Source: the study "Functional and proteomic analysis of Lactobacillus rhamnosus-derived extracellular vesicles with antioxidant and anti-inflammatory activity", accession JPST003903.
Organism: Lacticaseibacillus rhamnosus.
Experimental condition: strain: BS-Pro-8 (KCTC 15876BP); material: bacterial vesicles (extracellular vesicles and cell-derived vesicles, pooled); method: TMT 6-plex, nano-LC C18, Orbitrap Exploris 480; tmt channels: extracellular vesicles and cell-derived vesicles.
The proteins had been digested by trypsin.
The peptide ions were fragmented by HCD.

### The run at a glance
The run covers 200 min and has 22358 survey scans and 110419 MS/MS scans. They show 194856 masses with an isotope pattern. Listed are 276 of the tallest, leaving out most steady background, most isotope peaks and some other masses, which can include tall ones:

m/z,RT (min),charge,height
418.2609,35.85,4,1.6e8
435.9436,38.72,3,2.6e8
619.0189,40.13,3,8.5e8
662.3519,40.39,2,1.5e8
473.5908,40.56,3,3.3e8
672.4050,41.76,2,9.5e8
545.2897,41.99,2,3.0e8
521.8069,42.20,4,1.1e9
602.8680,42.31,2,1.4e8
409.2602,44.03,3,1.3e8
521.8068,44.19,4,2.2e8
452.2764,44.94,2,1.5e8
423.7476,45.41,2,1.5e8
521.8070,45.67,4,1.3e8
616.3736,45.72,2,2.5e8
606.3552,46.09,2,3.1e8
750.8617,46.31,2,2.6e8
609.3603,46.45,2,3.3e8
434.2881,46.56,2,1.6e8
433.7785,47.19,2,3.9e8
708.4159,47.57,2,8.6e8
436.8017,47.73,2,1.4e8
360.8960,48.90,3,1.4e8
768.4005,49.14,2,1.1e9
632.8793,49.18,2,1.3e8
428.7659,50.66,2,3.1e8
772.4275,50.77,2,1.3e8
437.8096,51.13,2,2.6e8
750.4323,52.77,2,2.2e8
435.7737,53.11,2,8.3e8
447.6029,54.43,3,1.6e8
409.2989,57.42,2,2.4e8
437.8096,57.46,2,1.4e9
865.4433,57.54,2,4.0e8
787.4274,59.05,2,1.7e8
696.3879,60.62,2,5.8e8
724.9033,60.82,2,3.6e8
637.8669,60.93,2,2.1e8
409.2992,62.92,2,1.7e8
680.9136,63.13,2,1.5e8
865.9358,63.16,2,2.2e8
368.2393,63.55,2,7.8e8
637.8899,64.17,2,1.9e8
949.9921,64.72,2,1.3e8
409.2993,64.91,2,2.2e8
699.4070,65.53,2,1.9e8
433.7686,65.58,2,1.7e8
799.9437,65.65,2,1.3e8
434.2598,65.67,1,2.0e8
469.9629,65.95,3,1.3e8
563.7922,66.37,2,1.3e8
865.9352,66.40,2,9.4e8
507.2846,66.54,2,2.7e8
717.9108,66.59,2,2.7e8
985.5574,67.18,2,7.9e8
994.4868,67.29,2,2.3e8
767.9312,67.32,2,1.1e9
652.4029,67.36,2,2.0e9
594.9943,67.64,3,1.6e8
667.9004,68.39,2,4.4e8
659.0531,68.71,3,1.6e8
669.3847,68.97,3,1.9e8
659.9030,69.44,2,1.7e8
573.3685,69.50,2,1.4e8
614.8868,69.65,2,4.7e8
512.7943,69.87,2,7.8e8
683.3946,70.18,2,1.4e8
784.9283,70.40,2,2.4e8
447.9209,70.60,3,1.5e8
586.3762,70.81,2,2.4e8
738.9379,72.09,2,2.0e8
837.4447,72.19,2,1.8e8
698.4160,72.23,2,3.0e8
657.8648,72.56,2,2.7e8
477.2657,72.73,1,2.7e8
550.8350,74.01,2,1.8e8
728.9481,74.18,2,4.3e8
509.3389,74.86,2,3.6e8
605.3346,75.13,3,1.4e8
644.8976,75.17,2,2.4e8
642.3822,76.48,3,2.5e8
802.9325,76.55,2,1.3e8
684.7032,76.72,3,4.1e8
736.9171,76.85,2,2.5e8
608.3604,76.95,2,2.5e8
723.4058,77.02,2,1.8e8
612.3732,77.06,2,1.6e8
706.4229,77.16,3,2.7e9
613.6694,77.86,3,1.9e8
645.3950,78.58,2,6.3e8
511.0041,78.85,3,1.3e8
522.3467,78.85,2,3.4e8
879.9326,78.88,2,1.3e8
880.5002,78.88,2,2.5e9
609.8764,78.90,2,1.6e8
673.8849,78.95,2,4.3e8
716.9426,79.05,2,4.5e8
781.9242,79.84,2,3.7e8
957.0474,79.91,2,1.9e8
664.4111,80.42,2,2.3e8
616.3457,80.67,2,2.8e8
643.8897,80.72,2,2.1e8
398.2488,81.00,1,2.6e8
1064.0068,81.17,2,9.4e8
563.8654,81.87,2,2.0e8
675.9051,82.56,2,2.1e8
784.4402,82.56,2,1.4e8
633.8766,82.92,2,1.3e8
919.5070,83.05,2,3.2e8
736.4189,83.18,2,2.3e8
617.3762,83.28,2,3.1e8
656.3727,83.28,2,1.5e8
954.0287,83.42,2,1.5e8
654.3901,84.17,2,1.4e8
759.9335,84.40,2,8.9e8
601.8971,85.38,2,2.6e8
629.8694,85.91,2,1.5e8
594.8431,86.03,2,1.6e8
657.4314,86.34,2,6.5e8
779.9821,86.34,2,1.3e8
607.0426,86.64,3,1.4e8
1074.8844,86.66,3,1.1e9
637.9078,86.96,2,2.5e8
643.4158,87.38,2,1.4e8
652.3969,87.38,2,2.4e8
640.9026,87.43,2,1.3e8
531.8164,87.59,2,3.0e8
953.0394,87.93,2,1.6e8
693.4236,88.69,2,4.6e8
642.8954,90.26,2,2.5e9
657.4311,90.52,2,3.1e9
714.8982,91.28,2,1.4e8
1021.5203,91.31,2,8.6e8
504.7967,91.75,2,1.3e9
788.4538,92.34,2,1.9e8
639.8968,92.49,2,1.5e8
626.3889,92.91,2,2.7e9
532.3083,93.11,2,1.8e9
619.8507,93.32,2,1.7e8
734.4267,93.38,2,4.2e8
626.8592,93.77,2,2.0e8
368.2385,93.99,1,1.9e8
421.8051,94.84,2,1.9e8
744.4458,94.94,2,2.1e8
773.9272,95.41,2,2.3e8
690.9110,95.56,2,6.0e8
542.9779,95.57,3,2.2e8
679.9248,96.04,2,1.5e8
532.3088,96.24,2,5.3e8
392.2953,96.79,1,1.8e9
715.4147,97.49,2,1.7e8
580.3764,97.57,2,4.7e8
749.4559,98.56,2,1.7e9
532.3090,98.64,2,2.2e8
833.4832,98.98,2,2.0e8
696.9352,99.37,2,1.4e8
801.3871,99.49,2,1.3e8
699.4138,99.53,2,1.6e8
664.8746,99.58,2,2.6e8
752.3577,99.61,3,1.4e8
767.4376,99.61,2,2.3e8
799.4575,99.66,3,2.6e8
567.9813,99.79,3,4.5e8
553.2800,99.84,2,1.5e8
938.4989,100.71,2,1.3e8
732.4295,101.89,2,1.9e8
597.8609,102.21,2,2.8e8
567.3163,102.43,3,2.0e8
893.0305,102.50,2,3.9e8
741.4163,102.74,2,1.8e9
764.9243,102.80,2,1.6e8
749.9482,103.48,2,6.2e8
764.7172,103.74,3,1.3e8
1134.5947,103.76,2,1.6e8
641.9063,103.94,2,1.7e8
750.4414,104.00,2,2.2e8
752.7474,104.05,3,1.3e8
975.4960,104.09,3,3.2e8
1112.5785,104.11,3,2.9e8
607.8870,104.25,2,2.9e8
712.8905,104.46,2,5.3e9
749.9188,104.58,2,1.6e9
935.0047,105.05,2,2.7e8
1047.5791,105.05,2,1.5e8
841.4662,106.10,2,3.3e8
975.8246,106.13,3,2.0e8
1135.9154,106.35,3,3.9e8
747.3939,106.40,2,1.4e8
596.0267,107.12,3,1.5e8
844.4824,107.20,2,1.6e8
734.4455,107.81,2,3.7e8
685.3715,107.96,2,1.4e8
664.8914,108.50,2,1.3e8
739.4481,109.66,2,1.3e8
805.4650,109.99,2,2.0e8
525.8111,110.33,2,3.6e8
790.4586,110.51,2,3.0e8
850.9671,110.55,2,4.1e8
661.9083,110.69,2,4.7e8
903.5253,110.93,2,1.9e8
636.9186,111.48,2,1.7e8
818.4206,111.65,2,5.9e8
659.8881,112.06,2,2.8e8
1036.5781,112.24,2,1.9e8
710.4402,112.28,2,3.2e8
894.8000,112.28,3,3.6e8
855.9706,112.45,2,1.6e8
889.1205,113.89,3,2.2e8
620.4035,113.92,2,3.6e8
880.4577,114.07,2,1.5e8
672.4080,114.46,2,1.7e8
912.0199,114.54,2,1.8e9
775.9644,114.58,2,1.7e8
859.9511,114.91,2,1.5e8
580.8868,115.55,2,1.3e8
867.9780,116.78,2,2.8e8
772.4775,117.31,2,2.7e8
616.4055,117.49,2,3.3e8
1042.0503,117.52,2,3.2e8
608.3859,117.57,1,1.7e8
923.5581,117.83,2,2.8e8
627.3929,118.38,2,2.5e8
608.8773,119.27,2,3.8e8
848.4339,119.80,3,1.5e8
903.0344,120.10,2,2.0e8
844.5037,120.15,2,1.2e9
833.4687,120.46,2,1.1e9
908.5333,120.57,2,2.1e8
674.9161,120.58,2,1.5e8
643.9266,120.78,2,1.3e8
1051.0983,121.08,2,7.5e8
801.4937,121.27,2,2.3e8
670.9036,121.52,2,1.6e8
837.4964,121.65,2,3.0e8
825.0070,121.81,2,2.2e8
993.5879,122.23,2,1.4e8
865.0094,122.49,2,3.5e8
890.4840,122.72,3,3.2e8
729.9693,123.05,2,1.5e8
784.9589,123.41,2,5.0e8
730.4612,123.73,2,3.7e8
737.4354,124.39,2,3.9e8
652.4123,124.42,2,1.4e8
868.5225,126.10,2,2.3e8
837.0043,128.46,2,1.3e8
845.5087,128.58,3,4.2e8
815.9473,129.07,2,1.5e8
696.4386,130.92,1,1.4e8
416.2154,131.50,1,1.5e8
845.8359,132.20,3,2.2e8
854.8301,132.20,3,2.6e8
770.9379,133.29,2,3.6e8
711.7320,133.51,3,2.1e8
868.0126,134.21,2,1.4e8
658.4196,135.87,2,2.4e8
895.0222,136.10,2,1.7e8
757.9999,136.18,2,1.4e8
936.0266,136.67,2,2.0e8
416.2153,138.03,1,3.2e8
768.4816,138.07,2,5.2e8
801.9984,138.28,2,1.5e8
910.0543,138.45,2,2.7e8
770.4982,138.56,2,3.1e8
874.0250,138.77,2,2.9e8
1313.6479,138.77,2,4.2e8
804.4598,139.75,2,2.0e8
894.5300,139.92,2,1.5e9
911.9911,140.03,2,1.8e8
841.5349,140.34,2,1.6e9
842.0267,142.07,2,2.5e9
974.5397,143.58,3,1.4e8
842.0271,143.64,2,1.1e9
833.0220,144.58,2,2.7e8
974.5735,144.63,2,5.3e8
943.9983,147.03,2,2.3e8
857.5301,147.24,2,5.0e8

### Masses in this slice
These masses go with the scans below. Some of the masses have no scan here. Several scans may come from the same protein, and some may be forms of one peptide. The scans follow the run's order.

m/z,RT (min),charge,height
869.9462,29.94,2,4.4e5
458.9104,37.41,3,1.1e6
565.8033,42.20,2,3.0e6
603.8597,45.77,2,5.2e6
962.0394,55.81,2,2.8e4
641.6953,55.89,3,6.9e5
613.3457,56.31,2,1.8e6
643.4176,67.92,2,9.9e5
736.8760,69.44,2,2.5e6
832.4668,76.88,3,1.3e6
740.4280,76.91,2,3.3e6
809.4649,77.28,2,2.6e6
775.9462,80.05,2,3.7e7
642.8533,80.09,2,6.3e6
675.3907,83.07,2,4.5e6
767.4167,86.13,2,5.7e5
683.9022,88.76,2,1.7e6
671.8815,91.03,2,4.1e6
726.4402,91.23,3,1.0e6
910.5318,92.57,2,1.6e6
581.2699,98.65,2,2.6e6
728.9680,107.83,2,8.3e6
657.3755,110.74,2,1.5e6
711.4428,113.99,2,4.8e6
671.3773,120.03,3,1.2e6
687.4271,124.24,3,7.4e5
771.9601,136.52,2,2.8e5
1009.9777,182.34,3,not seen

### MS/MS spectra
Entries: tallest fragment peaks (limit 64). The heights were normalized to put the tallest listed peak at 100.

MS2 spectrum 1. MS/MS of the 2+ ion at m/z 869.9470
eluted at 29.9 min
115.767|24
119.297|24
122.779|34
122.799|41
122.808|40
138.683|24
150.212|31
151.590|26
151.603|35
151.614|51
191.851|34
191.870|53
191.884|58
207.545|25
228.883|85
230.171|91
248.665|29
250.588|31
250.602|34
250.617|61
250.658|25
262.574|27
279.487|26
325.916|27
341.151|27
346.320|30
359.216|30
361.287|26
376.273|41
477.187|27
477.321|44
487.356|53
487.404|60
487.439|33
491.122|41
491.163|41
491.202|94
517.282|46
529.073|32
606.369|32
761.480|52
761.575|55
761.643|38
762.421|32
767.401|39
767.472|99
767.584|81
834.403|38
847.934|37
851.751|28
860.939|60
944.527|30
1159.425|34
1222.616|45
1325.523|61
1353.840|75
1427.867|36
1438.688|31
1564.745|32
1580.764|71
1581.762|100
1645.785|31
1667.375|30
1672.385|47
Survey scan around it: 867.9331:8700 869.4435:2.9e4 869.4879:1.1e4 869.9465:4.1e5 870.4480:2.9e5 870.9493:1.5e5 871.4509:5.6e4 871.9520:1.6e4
Candidates, best first:
* [TMT6plex]-ASETTDANNETK[TMT6plex]	fairly confident, 85%
* none of these	doubtful, 15%
Identified fragments: whole tag at 230.171, y1 at 376.273, y2 at 477.321, b3 at 517.282, y3 at 606.369, b6 at 834.403, parent-H2O²⁺ at 860.939, y9 at 1222.616, y11 at 1438.688

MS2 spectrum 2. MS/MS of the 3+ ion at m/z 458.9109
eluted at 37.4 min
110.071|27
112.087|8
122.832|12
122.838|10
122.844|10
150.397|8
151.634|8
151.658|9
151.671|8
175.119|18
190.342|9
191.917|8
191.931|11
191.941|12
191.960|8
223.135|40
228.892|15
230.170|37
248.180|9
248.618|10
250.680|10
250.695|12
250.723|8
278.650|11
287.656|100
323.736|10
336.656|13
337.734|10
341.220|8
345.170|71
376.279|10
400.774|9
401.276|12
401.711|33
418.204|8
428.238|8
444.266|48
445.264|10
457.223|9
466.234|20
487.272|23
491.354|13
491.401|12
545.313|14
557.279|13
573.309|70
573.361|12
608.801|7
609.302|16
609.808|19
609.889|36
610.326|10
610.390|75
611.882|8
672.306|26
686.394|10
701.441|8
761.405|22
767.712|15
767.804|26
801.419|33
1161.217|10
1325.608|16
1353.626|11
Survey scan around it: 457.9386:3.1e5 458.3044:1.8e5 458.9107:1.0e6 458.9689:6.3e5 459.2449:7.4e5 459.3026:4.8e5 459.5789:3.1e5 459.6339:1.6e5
Candidates, best first:
* [TMT6plex]-VDEIN[Deamidated]ENRR	confident, 99%
Identified fragments: imm. R-NH3 at 112.087, y1 at 175.119, y3²⁺ at 223.135, whole tag at 230.170, y4-H2O²⁺ at 278.650, y4²⁺ at 287.656, y5-NH3²⁺ at 336.656, y5²⁺ at 345.170, y6²⁺ at 401.711, y3-NH3 at 428.238, b2 at 444.266, y3 at 445.264, y7-H2O²⁺ at 457.223, y7²⁺ at 466.234, a3 at 545.313, y4-NH3 at 557.279, b3 at 573.309, y5-NH3 at 672.306, b4 at 686.394, b5 at 801.419

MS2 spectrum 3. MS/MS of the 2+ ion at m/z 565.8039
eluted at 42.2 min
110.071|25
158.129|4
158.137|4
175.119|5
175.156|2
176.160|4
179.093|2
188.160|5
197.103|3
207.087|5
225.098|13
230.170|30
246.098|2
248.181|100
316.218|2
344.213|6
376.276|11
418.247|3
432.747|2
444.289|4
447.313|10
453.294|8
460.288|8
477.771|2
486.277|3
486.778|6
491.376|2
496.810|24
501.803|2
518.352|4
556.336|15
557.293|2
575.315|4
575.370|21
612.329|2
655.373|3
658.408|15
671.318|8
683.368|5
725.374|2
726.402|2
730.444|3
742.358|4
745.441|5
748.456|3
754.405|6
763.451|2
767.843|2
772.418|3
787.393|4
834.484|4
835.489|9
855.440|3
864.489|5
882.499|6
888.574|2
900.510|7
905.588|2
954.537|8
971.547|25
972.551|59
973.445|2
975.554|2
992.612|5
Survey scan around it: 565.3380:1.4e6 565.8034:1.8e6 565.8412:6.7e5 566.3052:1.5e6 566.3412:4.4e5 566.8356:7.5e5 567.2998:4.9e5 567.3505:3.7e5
Candidates, best first:
* [TMT6plex]-NPDDALTR	fairly confident, 90%
Identified fragments: y1 at 175.119, whole tag at 230.170, a1 at 316.218, b1 at 344.213, y4 at 460.288, parent-NH3²⁺ at 557.293, y5 at 575.315, b4 at 671.318, b5 at 742.358, y7 at 787.393, b6 at 855.440

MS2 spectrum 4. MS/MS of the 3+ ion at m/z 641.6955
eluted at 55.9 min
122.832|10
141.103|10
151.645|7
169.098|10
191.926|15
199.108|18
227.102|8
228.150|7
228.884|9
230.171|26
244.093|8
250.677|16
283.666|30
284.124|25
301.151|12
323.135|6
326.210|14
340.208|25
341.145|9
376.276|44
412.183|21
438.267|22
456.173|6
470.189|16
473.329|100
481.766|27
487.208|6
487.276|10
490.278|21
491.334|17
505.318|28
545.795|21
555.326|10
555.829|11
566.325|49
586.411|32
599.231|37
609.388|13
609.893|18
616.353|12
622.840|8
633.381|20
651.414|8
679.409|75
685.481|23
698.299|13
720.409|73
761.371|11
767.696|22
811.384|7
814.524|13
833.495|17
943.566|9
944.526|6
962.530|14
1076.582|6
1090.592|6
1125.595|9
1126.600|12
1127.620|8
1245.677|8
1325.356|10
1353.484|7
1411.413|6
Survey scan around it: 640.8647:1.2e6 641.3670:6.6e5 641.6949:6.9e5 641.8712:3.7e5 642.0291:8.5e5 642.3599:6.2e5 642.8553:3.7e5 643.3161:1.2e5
Candidates, best first:
* [TMT6plex]-AHQLPADQLSQEK[TMT6plex]	confident, 99%
Identified fragments: internal PA-CO at 141.103, internal PA at 169.098, whole tag at 230.171, internal DQ at 244.093, b3²⁺ at 283.666, internal PAD at 284.124, b4²⁺ at 340.208, y1 at 376.276, internal PADQ at 412.183, b2 at 438.267, b7²⁺ at 481.766, y2 at 505.318, b8²⁺ at 545.795, b3 at 566.325, y3-NH3 at 616.353, y9²⁺ at 622.840, y3 at 633.381, a4 at 651.414, b4 at 679.409, y4 at 720.409, y5 at 833.495, b7-H2O at 944.526, b7 at 962.530, y7 at 1076.582, b8 at 1090.592

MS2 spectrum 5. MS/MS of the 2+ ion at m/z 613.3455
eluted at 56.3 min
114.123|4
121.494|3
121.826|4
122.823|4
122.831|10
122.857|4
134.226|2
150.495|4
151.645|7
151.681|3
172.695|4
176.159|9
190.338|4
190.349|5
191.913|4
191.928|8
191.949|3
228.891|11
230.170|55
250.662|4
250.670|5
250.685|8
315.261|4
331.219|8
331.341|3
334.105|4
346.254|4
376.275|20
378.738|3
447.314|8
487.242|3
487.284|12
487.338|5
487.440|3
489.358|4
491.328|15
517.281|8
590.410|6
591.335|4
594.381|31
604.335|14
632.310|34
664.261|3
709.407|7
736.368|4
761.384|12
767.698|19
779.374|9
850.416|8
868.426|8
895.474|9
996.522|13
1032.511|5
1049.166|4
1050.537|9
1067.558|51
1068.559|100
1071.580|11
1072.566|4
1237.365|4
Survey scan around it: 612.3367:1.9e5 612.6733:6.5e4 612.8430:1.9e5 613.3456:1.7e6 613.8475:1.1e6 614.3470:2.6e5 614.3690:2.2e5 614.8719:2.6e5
Candidates, best first:
* [TMT6plex]-TGEDFAK[TMT6plex]	fairly confident, 95%
Identified fragments: whole tag at 230.170, b1 at 331.219, y1 at 376.275, y2 at 447.314, b3 at 517.281, y3 at 594.381, parent-H2O²⁺ at 604.335, b4 at 632.310, y4 at 709.407, b5 at 779.374, b6 at 850.416, y6 at 895.474

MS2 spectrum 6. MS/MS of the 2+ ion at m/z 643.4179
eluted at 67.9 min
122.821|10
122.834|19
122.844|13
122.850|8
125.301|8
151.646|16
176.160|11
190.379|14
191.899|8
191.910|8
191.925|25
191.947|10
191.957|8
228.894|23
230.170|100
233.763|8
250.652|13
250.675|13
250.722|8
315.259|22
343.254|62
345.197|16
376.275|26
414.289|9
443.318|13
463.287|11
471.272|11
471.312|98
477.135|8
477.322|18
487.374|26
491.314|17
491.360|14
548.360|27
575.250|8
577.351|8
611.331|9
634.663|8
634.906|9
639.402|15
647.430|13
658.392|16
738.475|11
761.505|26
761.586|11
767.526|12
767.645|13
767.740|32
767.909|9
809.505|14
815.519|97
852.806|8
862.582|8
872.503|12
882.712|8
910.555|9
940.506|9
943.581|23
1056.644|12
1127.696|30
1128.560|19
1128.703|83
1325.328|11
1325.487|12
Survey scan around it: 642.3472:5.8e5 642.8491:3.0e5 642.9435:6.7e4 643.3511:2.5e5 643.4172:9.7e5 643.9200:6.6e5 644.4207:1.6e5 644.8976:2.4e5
Candidates, best first:
* [TMT6plex]-LQPAVATK[TMT6plex]	confident, 99%
Identified fragments: whole tag at 230.170, a1 at 315.259, b1 at 343.254, y1 at 376.275, a2 at 443.318, y7-H2O²⁺ at 463.287, b2 at 471.312, y2 at 477.322, y3 at 548.360, parent-NH3²⁺ at 634.906, b4 at 639.402, y4 at 647.430, b5 at 738.475, b6 at 809.505, y6 at 815.519, b7 at 910.555, y7 at 943.581

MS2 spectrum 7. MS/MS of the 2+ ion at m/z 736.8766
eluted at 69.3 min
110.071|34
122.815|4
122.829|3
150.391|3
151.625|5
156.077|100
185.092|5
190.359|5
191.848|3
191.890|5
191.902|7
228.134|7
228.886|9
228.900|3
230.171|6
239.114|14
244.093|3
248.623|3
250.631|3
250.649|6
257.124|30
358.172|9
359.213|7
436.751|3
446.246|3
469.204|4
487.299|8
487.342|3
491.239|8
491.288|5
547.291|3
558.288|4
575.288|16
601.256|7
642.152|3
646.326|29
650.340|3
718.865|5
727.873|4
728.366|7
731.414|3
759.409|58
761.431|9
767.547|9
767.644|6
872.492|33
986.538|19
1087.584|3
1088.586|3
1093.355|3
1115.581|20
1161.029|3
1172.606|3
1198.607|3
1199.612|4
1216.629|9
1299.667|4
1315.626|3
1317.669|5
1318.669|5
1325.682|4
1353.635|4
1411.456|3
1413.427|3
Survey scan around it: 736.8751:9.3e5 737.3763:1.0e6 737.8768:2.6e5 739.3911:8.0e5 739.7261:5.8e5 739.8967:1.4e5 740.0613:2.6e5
Candidates, best first:
* [TMT6plex]-ESEALLNETTH	confident, 99%
Identified fragments: imm. H at 110.071, y1 at 156.077, internal LN at 228.134, whole tag at 230.171, y2-H2O at 239.114, internal NE at 244.093, y2 at 257.124, y3 at 358.172, b1 at 359.213, b2 at 446.246, y4-H2O at 469.204, a3 at 547.291, b3 at 575.288, y5 at 601.256, b4 at 646.326, parent-H2O²⁺ at 727.873, parent-NH3²⁺ at 728.366, a5 at 731.414, b5 at 759.409, b6 at 872.492, b7 at 986.538, a8 at 1087.584, a8 isotope at 1088.586, b8 at 1115.581, b9-H2O at 1198.607, b9-NH3 at 1199.612, b9 at 1216.629, b10-H2O at 1299.667, b10 at 1317.669, b10 isotope at 1318.669

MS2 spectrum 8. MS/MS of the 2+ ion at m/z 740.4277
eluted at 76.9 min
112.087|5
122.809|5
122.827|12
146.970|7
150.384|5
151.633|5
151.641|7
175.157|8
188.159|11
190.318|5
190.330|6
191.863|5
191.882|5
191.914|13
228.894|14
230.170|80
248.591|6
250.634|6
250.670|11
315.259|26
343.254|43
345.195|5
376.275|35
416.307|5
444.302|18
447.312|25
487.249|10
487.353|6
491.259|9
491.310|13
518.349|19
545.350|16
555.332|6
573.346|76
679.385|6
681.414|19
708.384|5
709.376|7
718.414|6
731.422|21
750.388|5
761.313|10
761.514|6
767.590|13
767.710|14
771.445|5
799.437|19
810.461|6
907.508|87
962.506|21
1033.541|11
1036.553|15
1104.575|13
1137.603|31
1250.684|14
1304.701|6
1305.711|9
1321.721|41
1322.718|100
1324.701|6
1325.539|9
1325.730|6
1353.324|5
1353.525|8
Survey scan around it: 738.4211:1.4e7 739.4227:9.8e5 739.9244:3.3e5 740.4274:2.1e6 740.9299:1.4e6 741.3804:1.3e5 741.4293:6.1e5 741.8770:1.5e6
Candidates, best first:
* [TMT6plex]-LTEPEYAAK[TMT6plex]	confident, 99%
Identified fragments: whole tag at 230.170, a1 at 315.259, b1 at 343.254, y1 at 376.275, a2 at 416.307, b2 at 444.302, y2 at 447.312, y3 at 518.349, a3 at 545.350, b3-H2O at 555.332, b3 at 573.346, y4 at 681.414, parent-H2O²⁺ at 731.422, a5 at 771.445, b5 at 799.437, y5 at 810.461, y6 at 907.508, b6 at 962.506, b7 at 1033.541, y7 at 1036.553, b8 at 1104.575, y8 at 1137.603

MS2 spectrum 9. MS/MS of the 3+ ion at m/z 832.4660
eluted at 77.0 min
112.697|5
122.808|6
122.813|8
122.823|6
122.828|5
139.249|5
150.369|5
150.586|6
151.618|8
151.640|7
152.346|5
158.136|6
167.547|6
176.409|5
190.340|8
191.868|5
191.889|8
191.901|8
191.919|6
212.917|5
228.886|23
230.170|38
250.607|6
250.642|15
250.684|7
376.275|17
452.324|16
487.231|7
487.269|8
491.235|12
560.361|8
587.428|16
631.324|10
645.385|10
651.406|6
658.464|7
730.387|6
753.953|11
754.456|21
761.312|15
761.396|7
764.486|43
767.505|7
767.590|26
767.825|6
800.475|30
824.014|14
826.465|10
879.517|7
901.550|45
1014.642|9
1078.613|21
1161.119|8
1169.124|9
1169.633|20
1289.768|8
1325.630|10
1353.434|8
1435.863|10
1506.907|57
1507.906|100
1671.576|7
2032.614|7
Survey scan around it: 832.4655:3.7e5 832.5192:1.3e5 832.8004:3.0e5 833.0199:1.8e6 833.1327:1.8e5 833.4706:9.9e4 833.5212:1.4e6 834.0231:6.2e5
Candidates, best first:
* [TMT6plex]-SGEQVTLTTDDTDVAK[TMT6plex]K[TMT6plex]	leaning, 70%
* none of these	doubtful, 30%
Identified fragments: whole tag at 230.170, y1 at 376.275, y4²⁺ at 452.324, y6²⁺ at 560.361, b4 at 631.324, b5 at 730.387, parent-H2O³⁺ at 826.465

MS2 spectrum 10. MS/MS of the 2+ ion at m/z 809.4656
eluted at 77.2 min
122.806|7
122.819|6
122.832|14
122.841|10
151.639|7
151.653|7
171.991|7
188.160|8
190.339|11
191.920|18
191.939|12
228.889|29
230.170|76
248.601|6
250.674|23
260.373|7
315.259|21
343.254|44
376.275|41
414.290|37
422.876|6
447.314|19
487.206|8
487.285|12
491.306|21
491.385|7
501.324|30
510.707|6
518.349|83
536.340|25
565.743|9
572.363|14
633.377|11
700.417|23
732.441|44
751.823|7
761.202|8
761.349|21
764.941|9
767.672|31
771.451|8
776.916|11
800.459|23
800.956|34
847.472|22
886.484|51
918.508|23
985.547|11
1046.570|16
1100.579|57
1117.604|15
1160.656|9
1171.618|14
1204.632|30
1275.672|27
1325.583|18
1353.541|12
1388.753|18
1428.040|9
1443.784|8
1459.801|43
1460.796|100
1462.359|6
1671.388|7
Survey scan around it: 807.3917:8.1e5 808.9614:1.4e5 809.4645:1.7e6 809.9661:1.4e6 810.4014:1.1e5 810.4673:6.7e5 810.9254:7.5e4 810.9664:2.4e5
Candidates, best first:
* [TMT6plex]-LASAQADVDAAK[TMT6plex]	confident, 99%
Identified fragments: whole tag at 230.170, a1 at 315.259, b1 at 343.254, y1 at 376.275, b2 at 414.290, y2 at 447.314, b3 at 501.324, y3 at 518.349, b4 at 572.363, y4 at 633.377, b5 at 700.417, y5 at 732.441, b6 at 771.451, parent-H2O²⁺ at 800.459, parent-NH3²⁺ at 800.956, y6 at 847.472, b7 at 886.484, y7 at 918.508, b8 at 985.547, y8 at 1046.570, b9 at 1100.579, y9 at 1117.604, b10 at 1171.618, y10 at 1204.632, y11 at 1275.672

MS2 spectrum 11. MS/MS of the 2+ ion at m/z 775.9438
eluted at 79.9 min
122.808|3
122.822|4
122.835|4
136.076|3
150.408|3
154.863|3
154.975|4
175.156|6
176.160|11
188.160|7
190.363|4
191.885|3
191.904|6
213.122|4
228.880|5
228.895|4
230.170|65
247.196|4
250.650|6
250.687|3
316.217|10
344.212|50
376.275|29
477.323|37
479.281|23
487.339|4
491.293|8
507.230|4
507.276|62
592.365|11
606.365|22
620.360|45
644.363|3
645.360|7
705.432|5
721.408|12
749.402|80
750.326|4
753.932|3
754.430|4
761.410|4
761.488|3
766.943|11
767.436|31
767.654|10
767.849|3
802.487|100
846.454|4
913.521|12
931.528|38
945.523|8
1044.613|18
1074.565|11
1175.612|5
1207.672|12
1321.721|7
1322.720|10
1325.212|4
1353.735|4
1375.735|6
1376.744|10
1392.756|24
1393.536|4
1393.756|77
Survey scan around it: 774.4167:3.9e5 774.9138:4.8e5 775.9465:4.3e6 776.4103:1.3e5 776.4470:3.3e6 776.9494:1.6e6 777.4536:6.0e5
Candidates, best first:
* [TMT6plex]-NYIEPVETK[TMT6plex]	confident, 99%
Identified fragments: imm. Y at 136.076, whole tag at 230.170, a1 at 316.217, b1 at 344.212, y1 at 376.275, y2 at 477.323, a2 at 479.281, b2 at 507.276, a3 at 592.365, y3 at 606.365, b3 at 620.360, y4 at 705.432, a4 at 721.408, b4 at 749.402, parent-H2O²⁺ at 766.943, parent-NH3²⁺ at 767.436, y5 at 802.487, b5 at 846.454, y6-H2O at 913.521, y6 at 931.528, b6 at 945.523, y7 at 1044.613, b7 at 1074.565, b8 at 1175.612, y8 at 1207.672

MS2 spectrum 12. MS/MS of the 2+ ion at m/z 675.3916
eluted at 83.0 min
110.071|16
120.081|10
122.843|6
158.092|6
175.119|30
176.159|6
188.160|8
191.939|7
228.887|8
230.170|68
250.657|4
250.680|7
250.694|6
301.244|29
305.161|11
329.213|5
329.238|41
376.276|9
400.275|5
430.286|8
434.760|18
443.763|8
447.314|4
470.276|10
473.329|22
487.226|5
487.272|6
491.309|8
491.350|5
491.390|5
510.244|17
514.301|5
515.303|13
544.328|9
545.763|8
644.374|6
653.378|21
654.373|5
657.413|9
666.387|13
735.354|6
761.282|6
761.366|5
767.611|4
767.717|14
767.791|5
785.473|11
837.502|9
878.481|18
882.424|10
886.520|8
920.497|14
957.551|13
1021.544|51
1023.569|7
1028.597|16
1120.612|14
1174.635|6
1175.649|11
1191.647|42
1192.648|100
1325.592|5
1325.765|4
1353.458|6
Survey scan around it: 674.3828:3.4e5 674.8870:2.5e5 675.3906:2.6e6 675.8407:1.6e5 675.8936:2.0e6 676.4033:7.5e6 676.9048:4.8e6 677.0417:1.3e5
Candidates, best first:
* [TMT6plex]-VTGGLQTAAFR	confident, 99%
Identified fragments: imm. F at 120.081, y1-NH3 at 158.092, y1 at 175.119, whole tag at 230.170, a1 at 301.244, y2-NH3 at 305.161, b1 at 329.238, b2 at 430.286, b4 at 544.328, b5 at 657.413, parent-H2O²⁺ at 666.387, b6 at 785.473, b7 at 886.520, y9 at 920.497, b8 at 957.551, y10 at 1021.544, b9 at 1028.597

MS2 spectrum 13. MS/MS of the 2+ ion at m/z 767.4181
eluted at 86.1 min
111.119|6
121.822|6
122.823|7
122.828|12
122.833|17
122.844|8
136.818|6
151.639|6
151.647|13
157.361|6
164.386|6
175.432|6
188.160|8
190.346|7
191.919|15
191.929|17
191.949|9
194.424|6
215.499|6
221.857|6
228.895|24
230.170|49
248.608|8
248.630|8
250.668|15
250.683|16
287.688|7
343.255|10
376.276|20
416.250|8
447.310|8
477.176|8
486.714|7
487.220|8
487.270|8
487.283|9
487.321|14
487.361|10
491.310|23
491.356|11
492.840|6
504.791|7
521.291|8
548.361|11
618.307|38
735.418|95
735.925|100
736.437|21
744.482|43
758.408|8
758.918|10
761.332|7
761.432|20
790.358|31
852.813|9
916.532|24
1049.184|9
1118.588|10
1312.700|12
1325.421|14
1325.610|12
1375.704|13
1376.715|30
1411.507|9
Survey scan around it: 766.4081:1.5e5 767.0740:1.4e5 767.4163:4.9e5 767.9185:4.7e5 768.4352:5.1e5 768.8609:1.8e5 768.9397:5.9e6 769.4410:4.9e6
Candidates, best first:
* [TMT6plex]-WSN[Deamidated]GDPVTAK[TMT6plex]	confident, 99%
Identified fragments: whole tag at 230.170, y1 at 376.276, b1 at 416.250, y2 at 447.310, y3 at 548.361, b3 at 618.307, y5 at 744.482, parent-H2O²⁺ at 758.408, b5 at 790.358, y7 at 916.532, y9 at 1118.588

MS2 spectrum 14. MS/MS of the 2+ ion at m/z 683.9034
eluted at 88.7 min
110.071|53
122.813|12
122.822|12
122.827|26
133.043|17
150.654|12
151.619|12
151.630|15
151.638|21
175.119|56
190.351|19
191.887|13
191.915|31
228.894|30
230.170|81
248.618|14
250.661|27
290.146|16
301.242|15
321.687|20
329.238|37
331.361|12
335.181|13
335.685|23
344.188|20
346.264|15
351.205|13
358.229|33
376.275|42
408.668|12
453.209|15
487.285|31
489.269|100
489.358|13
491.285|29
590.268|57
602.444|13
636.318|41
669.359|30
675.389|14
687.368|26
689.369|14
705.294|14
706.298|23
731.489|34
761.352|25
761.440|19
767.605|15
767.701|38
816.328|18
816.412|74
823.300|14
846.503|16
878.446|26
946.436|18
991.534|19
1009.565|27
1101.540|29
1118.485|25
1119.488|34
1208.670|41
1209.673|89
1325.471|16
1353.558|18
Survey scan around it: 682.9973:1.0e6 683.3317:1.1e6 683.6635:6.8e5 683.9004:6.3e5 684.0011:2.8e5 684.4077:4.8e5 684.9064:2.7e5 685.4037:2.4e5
Candidates, best first:
* [TMT6plex]-QYDELIK[TMT6plex]	confident, 99%
Identified fragments: whole tag at 230.170, b1 at 358.229, y1 at 376.275, y2 at 489.358, y3 at 602.444, b3 at 636.318, parent-NH3²⁺ at 675.389, y4 at 731.489, y5 at 846.503, b5 at 878.446, b6 at 991.534, y6 at 1009.565

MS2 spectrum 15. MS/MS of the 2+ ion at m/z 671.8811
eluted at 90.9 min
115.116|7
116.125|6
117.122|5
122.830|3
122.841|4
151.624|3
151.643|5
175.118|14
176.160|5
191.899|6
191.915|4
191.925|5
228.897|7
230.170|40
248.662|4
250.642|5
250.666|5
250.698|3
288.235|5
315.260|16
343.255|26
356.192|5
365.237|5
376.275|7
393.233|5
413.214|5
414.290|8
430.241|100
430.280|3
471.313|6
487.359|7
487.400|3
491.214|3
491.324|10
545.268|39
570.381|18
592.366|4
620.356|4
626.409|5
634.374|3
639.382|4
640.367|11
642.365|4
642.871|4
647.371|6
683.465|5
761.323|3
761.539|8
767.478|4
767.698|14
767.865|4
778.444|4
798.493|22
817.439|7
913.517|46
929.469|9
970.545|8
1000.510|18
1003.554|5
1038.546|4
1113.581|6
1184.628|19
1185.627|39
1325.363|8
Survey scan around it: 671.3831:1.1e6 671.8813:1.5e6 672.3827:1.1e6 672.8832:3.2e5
Candidates, best first:
* [TMT6plex]-IAGVLDDGPTR	confident, 99%
Identified fragments: y1 at 175.118, whole tag at 230.170, a1 at 315.260, b1 at 343.255, y3-NH3 at 356.192, y4-NH3 at 413.214, b2 at 414.290, y4 at 430.241, b3 at 471.313, y5 at 545.268, b4 at 570.381, b5 at 683.465, b6 at 798.493, b7 at 913.517, y9 at 929.469, b8 at 970.545, y10 at 1000.510

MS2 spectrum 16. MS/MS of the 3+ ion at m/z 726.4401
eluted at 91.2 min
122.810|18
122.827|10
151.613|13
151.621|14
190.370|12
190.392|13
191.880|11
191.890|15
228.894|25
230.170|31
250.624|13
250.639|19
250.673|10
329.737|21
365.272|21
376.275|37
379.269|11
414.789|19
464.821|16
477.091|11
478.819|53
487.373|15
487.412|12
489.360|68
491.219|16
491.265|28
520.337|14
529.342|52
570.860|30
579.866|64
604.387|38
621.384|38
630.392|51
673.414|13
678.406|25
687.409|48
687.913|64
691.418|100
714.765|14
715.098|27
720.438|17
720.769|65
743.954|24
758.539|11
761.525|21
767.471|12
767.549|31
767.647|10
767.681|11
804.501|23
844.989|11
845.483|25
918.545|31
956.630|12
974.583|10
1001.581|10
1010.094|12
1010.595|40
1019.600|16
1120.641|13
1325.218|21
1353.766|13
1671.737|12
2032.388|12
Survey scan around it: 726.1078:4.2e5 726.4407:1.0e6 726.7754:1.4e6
Candidates, best first:
* [TMT6plex]-K[TMT6plex]AVAQTTTNLSDLK[TMT6plex]	confident, 99%
Identified fragments: whole tag at 230.170, b2²⁺ at 329.737, y1 at 376.275, b3²⁺ at 379.269, b4²⁺ at 414.789, b5²⁺ at 478.819, y2 at 489.360, b6-H2O²⁺ at 520.337, b6²⁺ at 529.342, b7-H2O²⁺ at 570.860, b7²⁺ at 579.866, y3 at 604.387, b8-H2O²⁺ at 621.384, b8²⁺ at 630.392, y4-H2O at 673.414, b9-H2O²⁺ at 678.406, b9²⁺ at 687.409, b9²⁺ isotope at 687.913, y4 at 691.418, parent-H2O³⁺ at 720.438, parent-NH3³⁺ at 720.769, b10²⁺ at 743.954, y5 at 804.501, b12²⁺ at 844.989, y6 at 918.545, b5 at 956.630, y7-H2O at 1001.581, y7 at 1019.600, y8 at 1120.641

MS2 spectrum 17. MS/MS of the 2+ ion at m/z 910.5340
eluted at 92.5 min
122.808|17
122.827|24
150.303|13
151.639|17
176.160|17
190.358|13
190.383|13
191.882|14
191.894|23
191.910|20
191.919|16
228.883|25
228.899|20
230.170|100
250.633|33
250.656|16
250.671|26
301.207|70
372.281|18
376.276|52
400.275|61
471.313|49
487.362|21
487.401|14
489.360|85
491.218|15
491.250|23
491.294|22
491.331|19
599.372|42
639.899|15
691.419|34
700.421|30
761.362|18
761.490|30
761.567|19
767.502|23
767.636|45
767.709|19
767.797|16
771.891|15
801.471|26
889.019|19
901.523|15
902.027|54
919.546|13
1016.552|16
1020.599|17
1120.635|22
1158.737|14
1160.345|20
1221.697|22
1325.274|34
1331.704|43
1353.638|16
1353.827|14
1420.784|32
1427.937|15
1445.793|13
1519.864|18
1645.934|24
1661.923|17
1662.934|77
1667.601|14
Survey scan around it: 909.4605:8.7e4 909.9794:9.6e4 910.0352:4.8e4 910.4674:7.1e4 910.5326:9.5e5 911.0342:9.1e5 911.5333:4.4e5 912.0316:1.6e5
Against scan 16, the neutral mass is about 357.25 Da lighter. Shared peaks include that scan's y1, y2, y4 and y8. Moved by the same mass: scan 16's b5 to 599.372 (b4 here).
Candidates, best first:
* [TMT6plex]-AVAQTTTNLSDLK[TMT6plex]	confident, 99%
Identified fragments: whole tag at 230.170, b1 at 301.207, a2 at 372.281, y1 at 376.276, b2 at 400.275, b3 at 471.313, y2 at 489.360, b4 at 599.372, y4 at 691.419, b5 at 700.421, b6 at 801.471, parent-H2O²⁺ at 901.523, parent-NH3²⁺ at 902.027, b8 at 1016.552, y8 at 1120.635, y9 at 1221.697, b11 at 1331.704, y11 at 1420.784, y12 at 1519.864

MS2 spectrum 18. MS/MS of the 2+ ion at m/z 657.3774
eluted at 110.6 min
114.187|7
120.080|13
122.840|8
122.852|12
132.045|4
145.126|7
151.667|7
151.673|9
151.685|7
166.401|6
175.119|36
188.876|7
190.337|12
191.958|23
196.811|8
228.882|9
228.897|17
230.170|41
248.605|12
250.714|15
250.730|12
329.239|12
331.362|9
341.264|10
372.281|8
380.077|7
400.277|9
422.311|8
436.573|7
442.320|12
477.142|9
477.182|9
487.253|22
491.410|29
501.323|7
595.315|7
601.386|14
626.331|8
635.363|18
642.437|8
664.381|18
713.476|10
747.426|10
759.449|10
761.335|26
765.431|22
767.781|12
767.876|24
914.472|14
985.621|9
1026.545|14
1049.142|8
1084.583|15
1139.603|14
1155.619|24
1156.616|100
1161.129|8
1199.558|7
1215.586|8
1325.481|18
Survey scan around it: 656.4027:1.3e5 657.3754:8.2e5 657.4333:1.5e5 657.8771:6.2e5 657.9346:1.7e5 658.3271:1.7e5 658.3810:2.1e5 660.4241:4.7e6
Candidates, best first:
* [TMT6plex]-GLTYTFNLR	fairly confident, 85%
* none of these	doubtful, 15%
Identified fragments: imm. F at 120.080, y1 at 175.119, whole tag at 230.170, a2 at 372.281, b2 at 400.277, b3 at 501.323, b4 at 664.381, b5-H2O at 747.426, b5 at 765.431, y7 at 914.472, b7 at 1026.545

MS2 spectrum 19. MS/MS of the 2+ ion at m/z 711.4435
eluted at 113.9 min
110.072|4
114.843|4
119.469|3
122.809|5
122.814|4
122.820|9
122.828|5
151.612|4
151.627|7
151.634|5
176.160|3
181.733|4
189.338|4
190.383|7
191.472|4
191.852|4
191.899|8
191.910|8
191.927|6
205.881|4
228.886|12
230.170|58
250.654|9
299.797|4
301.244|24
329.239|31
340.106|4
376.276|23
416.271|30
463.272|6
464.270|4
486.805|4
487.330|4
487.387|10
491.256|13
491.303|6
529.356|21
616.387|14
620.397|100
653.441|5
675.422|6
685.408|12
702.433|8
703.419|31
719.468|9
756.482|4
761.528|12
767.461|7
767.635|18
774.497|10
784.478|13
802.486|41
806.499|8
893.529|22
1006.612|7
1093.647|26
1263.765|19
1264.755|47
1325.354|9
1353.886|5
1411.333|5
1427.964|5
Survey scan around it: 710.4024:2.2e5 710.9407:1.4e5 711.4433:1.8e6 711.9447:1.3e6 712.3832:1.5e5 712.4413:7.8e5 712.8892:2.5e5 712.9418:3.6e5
Candidates, best first:
* [TMT6plex]-VSISSVPFK[TMT6plex]	confident, 99%
Identified fragments: whole tag at 230.170, a1 at 301.244, b1 at 329.239, y1 at 376.276, b2 at 416.271, b3 at 529.356, b4 at 616.387, y3 at 620.397, a5 at 675.422, b5-H2O at 685.408, parent-H2O²⁺ at 702.433, b5 at 703.419, y4 at 719.468, a6 at 774.497, b6-H2O at 784.478, b6 at 802.486, y5 at 806.499, y6 at 893.529, y7 at 1006.612, y8 at 1093.647

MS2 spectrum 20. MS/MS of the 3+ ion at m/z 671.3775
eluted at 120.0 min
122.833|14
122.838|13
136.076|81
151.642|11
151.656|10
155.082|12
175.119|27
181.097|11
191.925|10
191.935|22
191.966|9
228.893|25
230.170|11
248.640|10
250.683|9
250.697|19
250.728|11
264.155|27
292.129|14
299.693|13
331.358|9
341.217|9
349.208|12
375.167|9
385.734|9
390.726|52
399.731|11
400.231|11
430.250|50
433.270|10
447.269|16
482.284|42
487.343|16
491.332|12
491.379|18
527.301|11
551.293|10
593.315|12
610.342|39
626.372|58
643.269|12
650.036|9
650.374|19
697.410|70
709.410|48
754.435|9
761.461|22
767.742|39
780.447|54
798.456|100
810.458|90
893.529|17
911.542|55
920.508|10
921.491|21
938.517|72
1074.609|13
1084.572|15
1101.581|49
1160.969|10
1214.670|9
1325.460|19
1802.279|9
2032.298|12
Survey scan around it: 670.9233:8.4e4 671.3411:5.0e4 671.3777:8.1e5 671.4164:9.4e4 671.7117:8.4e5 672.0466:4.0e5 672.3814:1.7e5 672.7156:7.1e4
Candidates, best first:
* [TMT6plex]-EAPVATLYQTVQGHLR	confident, 99%
Identified fragments: imm. Y at 136.076, y1 at 175.119, whole tag at 230.170, internal YQ at 292.129, b2 at 430.250, y4 at 482.284, b3 at 527.301, y9²⁺ at 551.293, y5-NH3 at 593.315, y5 at 610.342, b4 at 626.372, b5 at 697.410, y6 at 709.410, b6-H2O at 780.447, b6 at 798.456, y7 at 810.458, b7-H2O at 893.529, b7 at 911.542, y8-H2O at 920.508, y8-NH3 at 921.491, y8 at 938.517, b8 at 1074.609, y9 at 1101.581, y10 at 1214.670

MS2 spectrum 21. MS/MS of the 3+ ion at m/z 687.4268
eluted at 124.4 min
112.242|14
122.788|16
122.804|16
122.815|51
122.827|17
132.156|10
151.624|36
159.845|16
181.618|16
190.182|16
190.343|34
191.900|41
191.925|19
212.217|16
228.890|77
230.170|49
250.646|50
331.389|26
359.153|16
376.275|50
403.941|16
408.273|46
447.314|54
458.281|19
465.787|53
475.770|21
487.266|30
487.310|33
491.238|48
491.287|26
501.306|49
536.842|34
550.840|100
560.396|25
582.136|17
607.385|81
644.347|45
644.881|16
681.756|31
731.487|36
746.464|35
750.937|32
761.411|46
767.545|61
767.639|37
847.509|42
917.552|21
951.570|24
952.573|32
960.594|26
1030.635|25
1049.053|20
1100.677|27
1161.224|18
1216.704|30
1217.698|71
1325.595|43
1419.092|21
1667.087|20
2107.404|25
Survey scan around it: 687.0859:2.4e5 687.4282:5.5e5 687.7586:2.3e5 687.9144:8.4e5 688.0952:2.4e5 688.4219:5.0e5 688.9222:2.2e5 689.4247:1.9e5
Candidates, best first:
* [TMT6plex]-K[TMT6plex]LDDAVLTGEIAK[TMT6plex]	confident, 99%
Identified fragments: whole tag at 230.170, y1 at 376.275, b3²⁺ at 408.273, y2 at 447.314, b4²⁺ at 465.787, b5²⁺ at 501.306, b6²⁺ at 550.840, y3 at 560.396, b7²⁺ at 607.385, y5 at 746.464, b10²⁺ at 750.937, y6 at 847.509, y7 at 960.594, parent²⁺ at 1030.635, b6 at 1100.677

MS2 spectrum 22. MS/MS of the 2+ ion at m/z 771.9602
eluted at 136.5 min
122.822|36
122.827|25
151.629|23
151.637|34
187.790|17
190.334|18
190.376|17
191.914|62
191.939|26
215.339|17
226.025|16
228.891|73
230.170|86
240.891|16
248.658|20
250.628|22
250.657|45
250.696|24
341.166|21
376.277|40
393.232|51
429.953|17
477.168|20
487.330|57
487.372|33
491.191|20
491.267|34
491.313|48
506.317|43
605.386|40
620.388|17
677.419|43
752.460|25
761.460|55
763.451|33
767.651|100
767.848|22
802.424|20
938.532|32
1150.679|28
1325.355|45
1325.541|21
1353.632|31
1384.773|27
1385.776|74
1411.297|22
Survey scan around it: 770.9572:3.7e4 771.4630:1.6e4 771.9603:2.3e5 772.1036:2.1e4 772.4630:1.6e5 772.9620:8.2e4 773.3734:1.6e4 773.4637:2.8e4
Candidates, best first:
* [TMT6plex]-YLVFNGPFK[TMT6plex]	confident, 99%
Identified fragments: whole tag at 230.170, y1 at 376.277, b1 at 393.232, b2 at 506.317, b3 at 605.386, y3 at 620.388, y4 at 677.419, b4 at 752.460, parent-NH3²⁺ at 763.451, y6 at 938.532, y8 at 1150.679

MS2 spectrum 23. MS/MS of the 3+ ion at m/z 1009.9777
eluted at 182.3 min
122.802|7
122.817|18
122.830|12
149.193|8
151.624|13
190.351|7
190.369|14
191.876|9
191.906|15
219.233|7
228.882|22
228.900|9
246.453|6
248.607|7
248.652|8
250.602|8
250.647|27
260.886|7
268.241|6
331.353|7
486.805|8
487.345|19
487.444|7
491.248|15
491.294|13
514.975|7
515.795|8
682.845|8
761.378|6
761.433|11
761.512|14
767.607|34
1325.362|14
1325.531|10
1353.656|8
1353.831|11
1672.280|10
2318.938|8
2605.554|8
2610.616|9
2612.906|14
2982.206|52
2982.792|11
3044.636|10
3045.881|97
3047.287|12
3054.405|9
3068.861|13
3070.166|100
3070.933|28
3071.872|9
Candidates, best first: not identified

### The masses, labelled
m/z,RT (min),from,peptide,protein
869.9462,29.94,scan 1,[TMT6plex]-ASETTDANNETK[TMT6plex],Peptide ABC transporter substrate-binding protein (A0A0E3CQF7)
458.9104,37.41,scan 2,[TMT6plex]-VDEIN[Deamidated]ENRR,DUF3042 domain-containing protein (A0AAP7FVA3)
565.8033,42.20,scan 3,[TMT6plex]-NPDDALTR,Threonylcarbamoyl-AMP synthase (A0AAP8LX25)
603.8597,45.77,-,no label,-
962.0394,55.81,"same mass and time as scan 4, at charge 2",[TMT6plex]-AHQLPADQLSQEK[TMT6plex],Lipoprotein (A0AAC9LZW1)
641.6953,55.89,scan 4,[TMT6plex]-AHQLPADQLSQEK[TMT6plex],Lipoprotein (A0AAC9LZW1)
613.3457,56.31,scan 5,[TMT6plex]-TGEDFAK[TMT6plex],Peptide ABC transporter substrate-binding protein (A0A0E3CQF7)
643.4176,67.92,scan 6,[TMT6plex]-LQPAVATK[TMT6plex],Peptide ABC transporter substrate-binding protein (A0A0E3CQF7)
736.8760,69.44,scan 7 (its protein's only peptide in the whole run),[TMT6plex]-ESEALLNETTH,ABC transporter permease (A0A171JAC5) (rests on one peptide)
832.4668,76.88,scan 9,[TMT6plex]-SGEQVTLTTDDTDVAK[TMT6plex]K[TMT6plex] (uncertain),"Peptide ABC transporter substrate-binding protein (A0A0E3CQF7), if the peptide is right"
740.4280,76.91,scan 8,[TMT6plex]-LTEPEYAAK[TMT6plex],Lipoprotein (A0AAC9LZW1)
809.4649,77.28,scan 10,[TMT6plex]-LASAQADVDAAK[TMT6plex],Lipoprotein (A0AAC9LZW1)
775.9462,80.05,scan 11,[TMT6plex]-NYIEPVETK[TMT6plex],DUF3042 domain-containing protein (A0AAP7FVA3)
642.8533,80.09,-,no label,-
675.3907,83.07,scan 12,[TMT6plex]-VTGGLQTAAFR,Threonylcarbamoyl-AMP synthase (A0AAP8LX25)
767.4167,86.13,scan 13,[TMT6plex]-WSN[Deamidated]GDPVTAK[TMT6plex],Peptide ABC transporter substrate-binding protein (A0A0E3CQF7)
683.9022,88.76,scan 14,[TMT6plex]-QYDELIK[TMT6plex],Peptide ABC transporter substrate-binding protein (A0A0E3CQF7)
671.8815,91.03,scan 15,[TMT6plex]-IAGVLDDGPTR,Threonylcarbamoyl-AMP synthase (A0AAP8LX25)
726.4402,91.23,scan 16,[TMT6plex]-K[TMT6plex]AVAQTTTNLSDLK[TMT6plex],Lipoprotein (A0AAC9LZW1)
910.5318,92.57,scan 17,[TMT6plex]-AVAQTTTNLSDLK[TMT6plex],Lipoprotein (A0AAC9LZW1)
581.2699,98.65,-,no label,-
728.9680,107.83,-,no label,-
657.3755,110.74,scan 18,[TMT6plex]-GLTYTFNLR,Peptide ABC transporter substrate-binding protein (A0A0E3CQF7)
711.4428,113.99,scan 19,[TMT6plex]-VSISSVPFK[TMT6plex],Peptide ABC transporter substrate-binding protein (A0A0E3CQF7)
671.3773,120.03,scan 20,[TMT6plex]-EAPVATLYQTVQGHLR,Peptide ABC transporter substrate-binding protein (A0A0E3CQF7)
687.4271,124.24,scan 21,[TMT6plex]-K[TMT6plex]LDDAVLTGEIAK[TMT6plex],Peptide ABC transporter substrate-binding protein (A0A0E3CQF7)
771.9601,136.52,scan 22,[TMT6plex]-YLVFNGPFK[TMT6plex],Peptide ABC transporter substrate-binding protein (A0A0E3CQF7)
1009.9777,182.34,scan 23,no label,-

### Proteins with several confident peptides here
- Scans 1, 5, 6, 13, 14, 18, 19, 20, 21 and 22: 10 peptides of Peptide ABC transporter substrate-binding protein (BWR10_00980, A0A0E3CQF7). These scans cover residues 73-80, 88-96, 100-109, 201-209, 258-270, 343-349, 413-421, 468-486 and 501-516 of its 540 residues. Scan 9 may belong here too.
- Scans 2 and 11: 2 peptides of DUF3042 domain-containing protein (BWR10_08040, A0AAP7FVA3). These scans cover residues 30-47 of its 59 residues.
- Scans 3, 12 and 15: 3 peptides of Threonylcarbamoyl-AMP synthase (CYJ91_03475, A0AAP8LX25). These scans cover residues 105-123 and 160-170 of its 340 residues.
- Scans 4, 8, 10, 16 and 17: 5 peptides of Lipoprotein (BWR10_13710, A0AAC9LZW1). These scans cover residues 53-65, 80-100 and 107-120 of its 285 residues.